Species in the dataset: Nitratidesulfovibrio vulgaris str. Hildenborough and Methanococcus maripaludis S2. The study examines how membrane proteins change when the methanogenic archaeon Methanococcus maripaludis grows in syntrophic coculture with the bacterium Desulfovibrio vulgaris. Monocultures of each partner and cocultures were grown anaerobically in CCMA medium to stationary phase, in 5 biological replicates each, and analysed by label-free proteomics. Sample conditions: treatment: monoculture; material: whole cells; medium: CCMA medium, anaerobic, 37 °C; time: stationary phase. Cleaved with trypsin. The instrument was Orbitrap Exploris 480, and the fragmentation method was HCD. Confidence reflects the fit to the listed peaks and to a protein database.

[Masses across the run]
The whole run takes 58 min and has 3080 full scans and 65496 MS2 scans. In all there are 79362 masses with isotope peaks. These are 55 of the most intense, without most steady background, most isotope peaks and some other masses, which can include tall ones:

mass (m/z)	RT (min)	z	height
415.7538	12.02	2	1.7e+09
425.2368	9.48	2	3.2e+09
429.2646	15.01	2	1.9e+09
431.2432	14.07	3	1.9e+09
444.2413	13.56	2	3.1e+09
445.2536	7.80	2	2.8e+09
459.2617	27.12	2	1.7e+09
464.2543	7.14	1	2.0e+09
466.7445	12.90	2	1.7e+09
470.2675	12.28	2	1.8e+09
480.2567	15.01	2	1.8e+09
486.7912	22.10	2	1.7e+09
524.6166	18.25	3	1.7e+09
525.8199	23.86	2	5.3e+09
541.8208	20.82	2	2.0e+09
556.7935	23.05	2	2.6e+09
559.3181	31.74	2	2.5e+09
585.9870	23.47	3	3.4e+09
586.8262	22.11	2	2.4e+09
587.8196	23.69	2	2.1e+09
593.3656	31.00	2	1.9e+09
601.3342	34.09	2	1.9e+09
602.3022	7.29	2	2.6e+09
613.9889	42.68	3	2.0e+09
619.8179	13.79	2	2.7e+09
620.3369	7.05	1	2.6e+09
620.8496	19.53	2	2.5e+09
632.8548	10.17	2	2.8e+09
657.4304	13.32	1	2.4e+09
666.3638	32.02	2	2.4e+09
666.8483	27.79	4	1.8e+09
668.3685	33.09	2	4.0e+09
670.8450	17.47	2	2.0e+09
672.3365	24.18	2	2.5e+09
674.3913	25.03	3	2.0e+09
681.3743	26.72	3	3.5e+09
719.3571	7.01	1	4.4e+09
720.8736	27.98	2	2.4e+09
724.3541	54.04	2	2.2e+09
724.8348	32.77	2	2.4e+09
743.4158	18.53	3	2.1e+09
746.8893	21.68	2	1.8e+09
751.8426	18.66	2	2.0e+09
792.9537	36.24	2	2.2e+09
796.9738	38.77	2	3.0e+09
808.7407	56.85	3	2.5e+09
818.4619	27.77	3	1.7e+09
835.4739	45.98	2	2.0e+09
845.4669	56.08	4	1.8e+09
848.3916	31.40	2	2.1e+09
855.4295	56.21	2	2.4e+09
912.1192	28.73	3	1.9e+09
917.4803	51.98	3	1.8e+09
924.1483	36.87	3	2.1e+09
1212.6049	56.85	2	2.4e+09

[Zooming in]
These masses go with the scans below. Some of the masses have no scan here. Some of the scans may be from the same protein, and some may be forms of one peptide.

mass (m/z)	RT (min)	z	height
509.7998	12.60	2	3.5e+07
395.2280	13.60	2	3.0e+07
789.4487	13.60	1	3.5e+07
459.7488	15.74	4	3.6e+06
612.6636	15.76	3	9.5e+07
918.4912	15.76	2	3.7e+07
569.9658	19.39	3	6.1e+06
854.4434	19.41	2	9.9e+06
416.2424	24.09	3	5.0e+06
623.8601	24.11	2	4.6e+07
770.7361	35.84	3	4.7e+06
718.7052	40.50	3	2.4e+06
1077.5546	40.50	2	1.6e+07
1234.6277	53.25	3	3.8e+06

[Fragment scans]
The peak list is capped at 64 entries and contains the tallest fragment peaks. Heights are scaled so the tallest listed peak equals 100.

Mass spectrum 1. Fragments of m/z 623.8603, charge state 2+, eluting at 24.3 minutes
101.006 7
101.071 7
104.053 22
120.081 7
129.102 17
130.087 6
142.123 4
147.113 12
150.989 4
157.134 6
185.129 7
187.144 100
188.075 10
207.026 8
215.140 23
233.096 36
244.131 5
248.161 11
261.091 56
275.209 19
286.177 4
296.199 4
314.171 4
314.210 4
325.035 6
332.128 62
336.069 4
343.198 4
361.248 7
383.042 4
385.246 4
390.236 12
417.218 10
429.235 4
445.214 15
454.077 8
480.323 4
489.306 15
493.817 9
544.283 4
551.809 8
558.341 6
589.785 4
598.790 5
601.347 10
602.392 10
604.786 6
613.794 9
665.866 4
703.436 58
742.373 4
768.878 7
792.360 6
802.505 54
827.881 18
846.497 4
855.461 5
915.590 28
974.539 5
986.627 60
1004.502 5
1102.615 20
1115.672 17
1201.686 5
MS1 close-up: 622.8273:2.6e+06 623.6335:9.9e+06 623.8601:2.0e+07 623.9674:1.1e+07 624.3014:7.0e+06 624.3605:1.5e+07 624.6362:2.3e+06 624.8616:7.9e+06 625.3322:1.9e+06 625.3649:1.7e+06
Putative peptide: MEALVTIVDKK, very strong
Annotation: 104.053 [immonium M], 129.102 [y1-H2O], 130.087 [y1-NH3], 147.113 [y1], 157.134 [internal AL-CO], 185.129 [internal AL], 187.144 [internal TI-CO], 215.140 [internal TI], 233.096 [a2], 244.131 [internal DK], 261.091 [b2], 275.209 [y2], 296.199 [internal LVT-H2O], 314.171 [internal EAL], 314.210 [internal LVT], 332.128 [b3], 343.198 [internal VDK], 385.246 [internal ALVT], 390.236 [y3], 417.218 [a4], 429.235 [internal TIVD], 445.214 [b4], 489.306 [y4], 493.817 [y9^2], 544.283 [b5], 558.341 [y10^2], 602.392 [y5], 703.436 [y6], 802.505 [y7], 915.590 [y8], 986.627 [y9], 1115.672 [y10]

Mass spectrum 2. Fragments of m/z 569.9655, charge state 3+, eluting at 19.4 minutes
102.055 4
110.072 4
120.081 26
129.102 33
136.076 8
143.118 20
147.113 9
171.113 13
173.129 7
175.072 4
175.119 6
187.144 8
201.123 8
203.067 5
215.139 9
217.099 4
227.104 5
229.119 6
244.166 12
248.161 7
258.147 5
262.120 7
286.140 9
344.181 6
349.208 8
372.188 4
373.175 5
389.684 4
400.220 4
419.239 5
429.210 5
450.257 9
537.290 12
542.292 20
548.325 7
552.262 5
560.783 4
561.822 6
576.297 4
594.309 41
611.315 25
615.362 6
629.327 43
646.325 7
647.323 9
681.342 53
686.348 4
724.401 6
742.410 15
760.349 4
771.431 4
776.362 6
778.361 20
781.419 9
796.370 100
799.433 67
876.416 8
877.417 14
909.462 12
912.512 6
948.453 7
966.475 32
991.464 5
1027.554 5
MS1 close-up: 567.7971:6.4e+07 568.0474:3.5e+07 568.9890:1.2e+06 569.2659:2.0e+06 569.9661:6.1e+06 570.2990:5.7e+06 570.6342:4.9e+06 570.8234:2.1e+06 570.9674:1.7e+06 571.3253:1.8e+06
Putative peptide: KQDGISLGLDSGSTTTK, very strong
Annotation: 120.081 [b2-H2O^2], 129.102 [y1-H2O], 143.118 [internal GI-CO], 147.113 [y1], 171.113 [internal GI], 173.129 [internal IS-CO], 175.072 [internal DS-CO], 201.123 [internal IS], 203.067 [internal DS], 229.119 [internal LD], 248.161 [y2], 258.147 [internal GIS], 286.140 [internal DGI], 349.208 [y3], 372.188 [b3], 373.175 [internal DGIS], 389.684 [y8-H2O^2], 400.220 [b8^2], 429.210 [b4], 450.257 [y4], 537.290 [y5], 542.292 [b5], 576.297 [y6-H2O], 594.309 [y6], 611.315 [b6-H2O], 629.327 [b6], 681.342 [y7], 724.401 [b7-H2O], 742.410 [b7], 778.361 [y8-H2O], 781.419 [b8-H2O], 796.370 [y8], 799.433 [b8], 909.462 [y9], 912.512 [b9], 966.475 [y10]

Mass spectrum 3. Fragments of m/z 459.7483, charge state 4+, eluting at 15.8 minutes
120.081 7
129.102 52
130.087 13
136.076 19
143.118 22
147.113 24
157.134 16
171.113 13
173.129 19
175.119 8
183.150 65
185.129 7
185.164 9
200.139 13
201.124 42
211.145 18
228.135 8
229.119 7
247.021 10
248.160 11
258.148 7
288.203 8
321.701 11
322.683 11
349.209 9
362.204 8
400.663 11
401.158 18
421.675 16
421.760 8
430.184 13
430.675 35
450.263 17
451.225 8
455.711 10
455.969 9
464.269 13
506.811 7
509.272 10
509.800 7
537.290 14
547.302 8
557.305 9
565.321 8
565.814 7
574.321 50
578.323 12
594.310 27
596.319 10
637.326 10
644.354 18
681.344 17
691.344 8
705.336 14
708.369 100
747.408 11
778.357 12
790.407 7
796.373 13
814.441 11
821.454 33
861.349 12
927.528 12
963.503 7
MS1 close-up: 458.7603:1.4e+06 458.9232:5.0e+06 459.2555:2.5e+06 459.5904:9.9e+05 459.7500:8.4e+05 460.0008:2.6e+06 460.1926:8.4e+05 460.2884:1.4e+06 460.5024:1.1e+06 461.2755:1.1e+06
Compared with scan 2, this peptide measures about 128.09 Da heavier. Recurring here: scan 2's y1, y2, y3, y4, y5, y6, y7 and y8. Shifted by that mass, divided by the ion's charge: that scan's b4 to 557.305 (b5 here), b8 to 927.528 (b9 here), b8^2 to 464.269 (b9^2 here).
Putative peptide: KKQDGISLGLDSGSTTTK, very strong
Annotation: 129.102 [b2^2], 130.087 [y1-NH3], 147.113 [y1], 248.160 [y2], 258.148 [internal GIS], 349.209 [y3], 450.263 [y4], 464.269 [b9^2], 537.290 [y5], 557.305 [b5], 578.323 [b11^2], 594.310 [y6], 681.344 [y7], 778.357 [y8-H2O], 796.373 [y8], 927.528 [b9]

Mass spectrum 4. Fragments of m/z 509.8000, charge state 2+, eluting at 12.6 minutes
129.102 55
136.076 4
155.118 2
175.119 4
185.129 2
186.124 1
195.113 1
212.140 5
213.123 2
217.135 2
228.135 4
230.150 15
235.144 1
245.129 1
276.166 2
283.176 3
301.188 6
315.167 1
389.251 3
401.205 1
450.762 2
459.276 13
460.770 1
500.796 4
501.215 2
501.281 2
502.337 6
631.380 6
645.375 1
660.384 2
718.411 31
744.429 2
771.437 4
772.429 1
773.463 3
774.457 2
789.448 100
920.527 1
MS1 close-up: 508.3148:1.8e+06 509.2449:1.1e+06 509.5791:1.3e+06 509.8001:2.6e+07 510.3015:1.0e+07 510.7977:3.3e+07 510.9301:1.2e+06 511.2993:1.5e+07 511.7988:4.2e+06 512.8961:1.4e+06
Putative peptide: TKASELLTR, very strong
Annotation: 175.119 [y1], 212.140 [b2-H2O], 213.123 [b2-NH3], 230.150 [b2], 276.166 [y2], 283.176 [b3-H2O], 301.188 [b3], 389.251 [y3], 401.205 [internal ASEL], 450.762 [y8-NH3^2], 459.276 [y8^2], 500.796 [prec-H2O^2], 501.281 [prec-NH3^2], 502.337 [y4], 631.380 [y5], 718.411 [y6], 771.437 [y7-H2O], 772.429 [y7-NH3], 789.448 [y7]

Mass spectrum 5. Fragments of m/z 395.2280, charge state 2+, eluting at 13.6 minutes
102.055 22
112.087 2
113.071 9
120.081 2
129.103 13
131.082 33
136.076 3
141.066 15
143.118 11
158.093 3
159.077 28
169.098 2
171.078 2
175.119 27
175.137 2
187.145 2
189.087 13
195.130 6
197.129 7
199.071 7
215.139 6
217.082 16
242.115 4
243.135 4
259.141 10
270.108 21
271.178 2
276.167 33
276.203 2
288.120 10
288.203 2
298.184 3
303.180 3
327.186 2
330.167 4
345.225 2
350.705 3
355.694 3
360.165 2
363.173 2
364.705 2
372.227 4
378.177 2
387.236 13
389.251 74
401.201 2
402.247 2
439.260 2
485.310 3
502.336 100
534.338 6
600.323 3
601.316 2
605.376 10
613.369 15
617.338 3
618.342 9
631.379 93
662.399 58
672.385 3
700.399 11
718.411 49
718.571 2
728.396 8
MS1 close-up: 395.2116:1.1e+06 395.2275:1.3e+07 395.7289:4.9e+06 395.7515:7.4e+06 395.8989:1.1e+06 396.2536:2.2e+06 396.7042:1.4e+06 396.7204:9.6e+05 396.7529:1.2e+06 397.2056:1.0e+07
Compared with scan 4, the neutral mass is about 229.14 Da lighter. Shared peaks include that scan's y1, y2, y3, y4, y5 and y6.
Putative peptide: ASELLTR, very strong
Annotation: 102.055 [immonium E], 112.087 [immonium R-NH3], 131.082 [a2], 141.066 [b2-H2O], 158.093 [y1-NH3], 159.077 [b2], 175.119 [y1], 187.145 [internal LT-CO], 189.087 [internal SE-CO], 197.129 [internal LT-H2O], 199.071 [internal SE-H2O], 215.139 [internal LT], 217.082 [internal SE], 243.135 [internal EL], 259.141 [y2-NH3], 270.108 [b3-H2O], 276.167 [y2], 288.120 [b3], 330.167 [internal SEL], 350.705 [y6-H2O^2], 372.227 [y3-NH3], 389.251 [y3], 401.201 [b4], 485.310 [y4-NH3], 502.336 [y4], 613.369 [y5-H2O], 631.379 [y5], 700.399 [y6-H2O], 718.411 [y6]

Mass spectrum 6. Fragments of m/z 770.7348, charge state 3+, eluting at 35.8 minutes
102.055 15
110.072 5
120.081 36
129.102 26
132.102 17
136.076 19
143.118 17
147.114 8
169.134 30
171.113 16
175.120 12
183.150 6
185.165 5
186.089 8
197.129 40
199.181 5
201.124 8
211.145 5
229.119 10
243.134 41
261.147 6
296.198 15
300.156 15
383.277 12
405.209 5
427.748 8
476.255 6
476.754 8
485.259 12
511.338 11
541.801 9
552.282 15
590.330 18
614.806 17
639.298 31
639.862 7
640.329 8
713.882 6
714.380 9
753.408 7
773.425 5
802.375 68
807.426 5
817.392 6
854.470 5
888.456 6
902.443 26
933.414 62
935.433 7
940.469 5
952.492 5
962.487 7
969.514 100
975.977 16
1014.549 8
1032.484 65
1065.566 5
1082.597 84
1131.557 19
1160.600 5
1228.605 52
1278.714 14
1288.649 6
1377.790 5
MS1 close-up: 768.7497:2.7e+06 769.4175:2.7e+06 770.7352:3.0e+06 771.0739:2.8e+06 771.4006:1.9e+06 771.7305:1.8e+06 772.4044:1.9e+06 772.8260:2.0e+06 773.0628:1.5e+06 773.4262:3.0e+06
Putative peptide: RLIQQNTDLPVVMYSFTER, very strong
Annotation: 102.055 [immonium E], 120.081 [immonium F], 136.076 [immonium Y], 169.134 [internal PV-CO], 175.120 [y1], 183.150 [internal LP-CO], 197.129 [internal PV], 201.124 [internal DL-CO], 211.145 [internal LP], 229.119 [internal DL], 296.198 [internal PVV], 383.277 [b3], 405.209 [y3], 427.748 [b7^2], 476.255 [b8-H2O^2], 476.754 [b8-NH3^2], 485.259 [b8^2], 511.338 [b4], 541.801 [b9^2], 552.282 [y4], 590.330 [b10^2], 614.806 [y10^2], 639.862 [b11^2], 802.375 [y6], 933.414 [y7], 952.492 [b8-NH3], 969.514 [b8], 1032.484 [y8], 1065.566 [b9-NH3], 1082.597 [b9], 1131.557 [y9], 1228.605 [y10], 1278.714 [b11], 1377.790 [b12]

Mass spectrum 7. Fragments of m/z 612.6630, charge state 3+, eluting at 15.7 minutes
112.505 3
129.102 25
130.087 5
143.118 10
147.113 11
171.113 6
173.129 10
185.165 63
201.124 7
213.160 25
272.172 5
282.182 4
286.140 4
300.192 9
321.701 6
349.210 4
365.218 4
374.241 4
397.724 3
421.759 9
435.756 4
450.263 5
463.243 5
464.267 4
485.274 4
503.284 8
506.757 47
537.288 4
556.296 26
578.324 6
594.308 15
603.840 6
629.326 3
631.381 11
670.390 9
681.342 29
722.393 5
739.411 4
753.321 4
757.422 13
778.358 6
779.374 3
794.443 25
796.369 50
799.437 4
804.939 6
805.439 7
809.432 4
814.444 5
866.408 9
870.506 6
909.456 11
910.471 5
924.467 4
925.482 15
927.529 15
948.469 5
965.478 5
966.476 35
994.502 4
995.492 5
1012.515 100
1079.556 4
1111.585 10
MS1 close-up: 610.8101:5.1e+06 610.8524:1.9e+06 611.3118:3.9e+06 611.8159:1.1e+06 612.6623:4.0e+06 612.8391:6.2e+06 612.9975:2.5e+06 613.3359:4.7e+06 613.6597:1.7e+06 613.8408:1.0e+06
Same neutral mass as scan 3, at another charge and at about the same time. Recurring here: that scan's b9^2, b11^2, y1, y3, y5, y6, y7 and y8.
Putative peptide: KKQDGISLGLDSGSTTTK, very strong
Annotation: 129.102 [b2^2], 130.087 [y1-NH3], 147.113 [y1], 286.140 [internal DGI], 349.210 [y3], 435.756 [b8^2], 464.267 [b9^2], 537.288 [y5], 578.324 [b11^2], 594.308 [y6], 670.390 [b6], 681.342 [y7], 739.411 [b7-H2O], 757.422 [b7], 778.358 [y8-H2O], 796.369 [y8], 870.506 [b8], 909.456 [y9], 927.529 [b9], 948.469 [y10-H2O], 966.476 [y10], 1079.556 [y11]
Likely interfering peptide: IVSMYKENLK, charge 2, m/z 612.84; its peaks: 213.160 [b2], 300.192 [b3], 374.241 [y3], 503.284 [y4], 631.381 [y5], 722.393 [b6], 794.443 [y6], 925.482 [y7], 965.478 [b8], 1012.515 [y8], 1111.585 [y9]

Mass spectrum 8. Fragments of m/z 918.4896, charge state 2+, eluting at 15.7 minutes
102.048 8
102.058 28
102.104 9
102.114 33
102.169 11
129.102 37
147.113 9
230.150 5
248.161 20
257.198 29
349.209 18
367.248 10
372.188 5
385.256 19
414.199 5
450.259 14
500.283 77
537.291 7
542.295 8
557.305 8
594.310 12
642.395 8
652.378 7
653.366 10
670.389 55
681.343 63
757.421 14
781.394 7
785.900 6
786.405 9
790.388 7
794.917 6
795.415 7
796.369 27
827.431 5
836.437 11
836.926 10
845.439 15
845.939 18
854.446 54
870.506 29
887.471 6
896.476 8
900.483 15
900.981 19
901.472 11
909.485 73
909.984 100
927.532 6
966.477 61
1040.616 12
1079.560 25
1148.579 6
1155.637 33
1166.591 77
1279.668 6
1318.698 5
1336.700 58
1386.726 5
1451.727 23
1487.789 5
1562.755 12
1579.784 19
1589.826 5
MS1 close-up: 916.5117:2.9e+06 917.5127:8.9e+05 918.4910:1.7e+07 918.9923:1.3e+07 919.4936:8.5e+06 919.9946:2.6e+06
Same neutral mass as scan 3, at another charge and at about the same time. Recurring here: scan 3's y1, y2, y3, y4, y5, y6, y7 and y8.
Putative peptide: KKQDGISLGLDSGSTTTK, very strong
Annotation: 129.102 [y1-H2O], 147.113 [y1], 230.150 [y2-H2O], 248.161 [y2], 257.198 [b2], 349.209 [y3], 367.248 [b3-H2O], 372.188 [internal KQD], 385.256 [b3], 414.199 [internal QDGI], 450.259 [y4], 500.283 [b4], 537.291 [y5], 557.305 [b5], 594.310 [y6], 642.395 [a6], 652.378 [b6-H2O], 653.366 [b6-NH3], 670.389 [b6], 681.343 [y7], 757.421 [b7], 781.394 [y16-H2O^2], 786.405 [b16-NH3^2], 790.388 [y16^2], 794.917 [b16^2], 795.415 [b16^2+i], 796.369 [y8], 836.437 [b17-H2O^2], 836.926 [b17-NH3^2], 845.439 [b17^2], 845.939 [b17^2+i], 854.446 [y17^2], 870.506 [b8], 909.485 [prec-H2O^2], 909.984 [prec-NH3^2], 927.532 [b9], 966.477 [y10], 1040.616 [b10], 1079.560 [y11], 1148.579 [y12-H2O], 1155.637 [b11], 1166.591 [y12], 1279.668 [y13], 1318.698 [y14-H2O], 1336.700 [y14], 1386.726 [b14], 1451.727 [y15], 1562.755 [y16-NH3], 1579.784 [y16]

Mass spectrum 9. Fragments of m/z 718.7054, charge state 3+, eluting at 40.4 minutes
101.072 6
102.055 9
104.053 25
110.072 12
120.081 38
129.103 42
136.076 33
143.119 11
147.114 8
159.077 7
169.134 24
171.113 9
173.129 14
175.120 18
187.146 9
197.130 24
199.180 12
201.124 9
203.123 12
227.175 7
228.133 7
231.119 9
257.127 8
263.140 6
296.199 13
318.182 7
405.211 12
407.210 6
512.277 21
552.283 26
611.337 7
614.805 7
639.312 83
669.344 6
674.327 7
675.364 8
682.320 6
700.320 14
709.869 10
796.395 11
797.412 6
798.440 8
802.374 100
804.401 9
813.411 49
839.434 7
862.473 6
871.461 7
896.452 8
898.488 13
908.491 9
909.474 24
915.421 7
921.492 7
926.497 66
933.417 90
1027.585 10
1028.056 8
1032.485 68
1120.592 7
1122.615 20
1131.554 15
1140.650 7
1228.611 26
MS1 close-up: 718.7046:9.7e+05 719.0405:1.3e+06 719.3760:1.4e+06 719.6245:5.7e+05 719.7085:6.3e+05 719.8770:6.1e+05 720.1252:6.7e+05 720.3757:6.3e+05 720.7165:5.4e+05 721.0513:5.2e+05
Compared with scan 6, the neutral mass is about 156.09 Da lighter. Shared peaks include scan 6's y3, y4, y6, y7, y8, y9, y10 and y10^2. Moved by the same mass: that scan's b8 to 813.411 (b7 here), b9 to 926.497 (b8 here), b11 to 1122.615 (b10 here).
Putative peptide: LIQQNTDLPVVMYSFTER, very strong
Annotation: 101.072 [immonium Q], 102.055 [immonium E], 104.053 [immonium M], 120.081 [immonium F], 136.076 [immonium Y], 169.134 [internal PV-CO], 175.120 [y1], 197.130 [internal PV], 199.180 [a2], 203.123 [internal VM-CO], 227.175 [b2], 231.119 [internal VM], 257.127 [internal QQ], 296.199 [internal PVV], 405.211 [y3], 552.283 [y4], 614.805 [y10^2], 639.312 [y5], 796.395 [b7-NH3], 802.374 [y6], 813.411 [b7], 908.491 [b8-H2O], 909.474 [b8-NH3], 926.497 [b8], 933.417 [y7], 1032.485 [y8], 1122.615 [b10], 1131.554 [y9], 1228.611 [y10]

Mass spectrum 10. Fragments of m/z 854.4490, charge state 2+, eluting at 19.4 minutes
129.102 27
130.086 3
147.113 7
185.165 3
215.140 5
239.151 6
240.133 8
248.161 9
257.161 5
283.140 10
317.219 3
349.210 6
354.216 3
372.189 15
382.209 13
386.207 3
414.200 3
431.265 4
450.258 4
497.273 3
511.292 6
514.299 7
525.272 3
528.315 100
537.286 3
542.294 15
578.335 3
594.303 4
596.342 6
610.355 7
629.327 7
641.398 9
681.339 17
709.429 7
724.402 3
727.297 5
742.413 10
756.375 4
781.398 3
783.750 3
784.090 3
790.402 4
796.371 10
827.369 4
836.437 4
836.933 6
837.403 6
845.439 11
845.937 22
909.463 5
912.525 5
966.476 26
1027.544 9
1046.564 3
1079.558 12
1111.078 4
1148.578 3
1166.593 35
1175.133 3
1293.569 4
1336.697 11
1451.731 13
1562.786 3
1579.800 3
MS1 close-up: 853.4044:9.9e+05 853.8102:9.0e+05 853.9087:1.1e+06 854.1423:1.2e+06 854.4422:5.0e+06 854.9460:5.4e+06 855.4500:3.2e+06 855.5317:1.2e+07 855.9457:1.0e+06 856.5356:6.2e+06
The same neutral mass as scan 2, in a different charge state and at about the same time. Shared peaks include scan 2's y3, y4, y5, y6, y7, y8, y9 and y10.
Putative peptide: KQDGISLGLDSGSTTTK, very strong
Annotation: 129.102 [y1-H2O], 130.086 [y1-NH3], 147.113 [y1], 239.151 [b2-H2O], 240.133 [b2-NH3], 248.161 [y2], 257.161 [b2], 349.210 [y3], 372.189 [b3], 414.200 [internal QDGI], 450.258 [y4], 514.299 [a5], 525.272 [b5-NH3], 537.286 [y5], 542.294 [b5], 594.303 [y6], 629.327 [b6], 681.339 [y7], 724.402 [b7-H2O], 742.413 [b7], 781.398 [b16^2], 790.402 [y16^2], 796.371 [y8], 845.439 [prec-H2O^2], 845.937 [prec-NH3^2], 909.463 [y9], 912.525 [b9], 966.476 [y10], 1027.544 [b10], 1079.558 [y11], 1148.578 [y12-H2O], 1166.593 [y12], 1336.697 [y14], 1451.731 [y15], 1579.800 [y16]

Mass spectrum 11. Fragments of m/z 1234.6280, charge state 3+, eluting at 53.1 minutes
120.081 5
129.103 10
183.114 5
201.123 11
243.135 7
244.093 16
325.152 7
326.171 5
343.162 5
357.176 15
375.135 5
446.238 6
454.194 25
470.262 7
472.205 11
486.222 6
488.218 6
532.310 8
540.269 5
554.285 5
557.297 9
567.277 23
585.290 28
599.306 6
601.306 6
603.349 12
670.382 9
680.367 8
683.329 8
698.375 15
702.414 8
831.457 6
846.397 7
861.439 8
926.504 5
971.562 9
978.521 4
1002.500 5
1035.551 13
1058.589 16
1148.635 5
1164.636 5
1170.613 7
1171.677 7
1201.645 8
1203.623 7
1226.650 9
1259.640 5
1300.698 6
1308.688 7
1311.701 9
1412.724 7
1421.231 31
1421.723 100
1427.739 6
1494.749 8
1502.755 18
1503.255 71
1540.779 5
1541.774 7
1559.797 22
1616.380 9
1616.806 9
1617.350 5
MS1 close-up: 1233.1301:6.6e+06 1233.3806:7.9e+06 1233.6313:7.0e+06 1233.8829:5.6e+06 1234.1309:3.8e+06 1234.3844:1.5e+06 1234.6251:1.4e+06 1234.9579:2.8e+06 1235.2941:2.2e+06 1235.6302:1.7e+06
Putative peptide: EVGGELIYPEVDLEYIDKVNDYLGFEVASANLK, strong
Annotation: 120.081 [immonium F], 129.103 [y1-H2O], 201.123 [a2], 244.093 [internal GGE], 325.152 [b4-H2O], 326.171 [internal PEV], 343.162 [b4], 357.176 [internal GGEL], 454.194 [b5-H2O], 472.205 [b5], 532.310 [y5], 554.285 [internal PEVDL], 557.297 [a6], 567.277 [b6-H2O], 585.290 [b6], 603.349 [y6], 670.382 [a7], 680.367 [b7-H2O], 683.329 [internal PEVDLE], 698.375 [b7], 702.414 [y7], 831.457 [y8], 861.439 [b8], 978.521 [y9], 1035.551 [y10], 1148.635 [y11], 1311.701 [y12], 1421.231 [y25^2], 1421.723 [y25^2+i], 1502.755 [y26^2], 1540.779 [y14], 1541.774 [y14+i]

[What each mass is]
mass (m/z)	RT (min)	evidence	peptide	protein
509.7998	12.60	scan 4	TKASELLTR	2-hydroxyglutaryl-CoA dehydratase (Component A) related protein (Q6LZL6)
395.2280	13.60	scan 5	ASELLTR	2-hydroxyglutaryl-CoA dehydratase (Component A) related protein (Q6LZL6)
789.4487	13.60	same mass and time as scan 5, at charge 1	ASELLTR	2-hydroxyglutaryl-CoA dehydratase (Component A) related protein (Q6LZL6)
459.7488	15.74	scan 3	KKQDGISLGLDSGSTTTK	2-hydroxyglutaryl-CoA dehydratase (Component A) related protein (Q6LZL6)
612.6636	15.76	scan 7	KKQDGISLGLDSGSTTTK	2-hydroxyglutaryl-CoA dehydratase (Component A) related protein (Q6LZL6)
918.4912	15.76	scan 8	KKQDGISLGLDSGSTTTK	2-hydroxyglutaryl-CoA dehydratase (Component A) related protein (Q6LZL6)
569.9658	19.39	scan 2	KQDGISLGLDSGSTTTK	2-hydroxyglutaryl-CoA dehydratase (Component A) related protein (Q6LZL6)
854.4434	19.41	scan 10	KQDGISLGLDSGSTTTK	2-hydroxyglutaryl-CoA dehydratase (Component A) related protein (Q6LZL6)
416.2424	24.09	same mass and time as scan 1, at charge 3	MEALVTIVDKK	2-hydroxyglutaryl-CoA dehydratase (Component A) related protein (Q6LZL6)
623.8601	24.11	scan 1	MEALVTIVDKK	2-hydroxyglutaryl-CoA dehydratase (Component A) related protein (Q6LZL6)
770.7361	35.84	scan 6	RLIQQNTDLPVVMYSFTER	2-hydroxyglutaryl-CoA dehydratase (Component A) related protein (Q6LZL6)
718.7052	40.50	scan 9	LIQQNTDLPVVMYSFTER	2-hydroxyglutaryl-CoA dehydratase (Component A) related protein (Q6LZL6)
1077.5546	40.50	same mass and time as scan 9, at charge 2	LIQQNTDLPVVMYSFTER	2-hydroxyglutaryl-CoA dehydratase (Component A) related protein (Q6LZL6)
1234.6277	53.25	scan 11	EVGGELIYPEVDLEYIDKVNDYLGFEVASANLK	2-hydroxyglutaryl-CoA dehydratase (Component A) related protein (Q6LZL6)

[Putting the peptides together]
- Scans 1, 2, 3, 4, 5, 6, 7, 8, 9, 10 and 11: 8 peptides of 2-hydroxyglutaryl-CoA dehydratase (Component A) related protein (MMP0608, Q6LZL6). These scans cover residues 27-59, 98-136 and 142-159 of its 411 residues.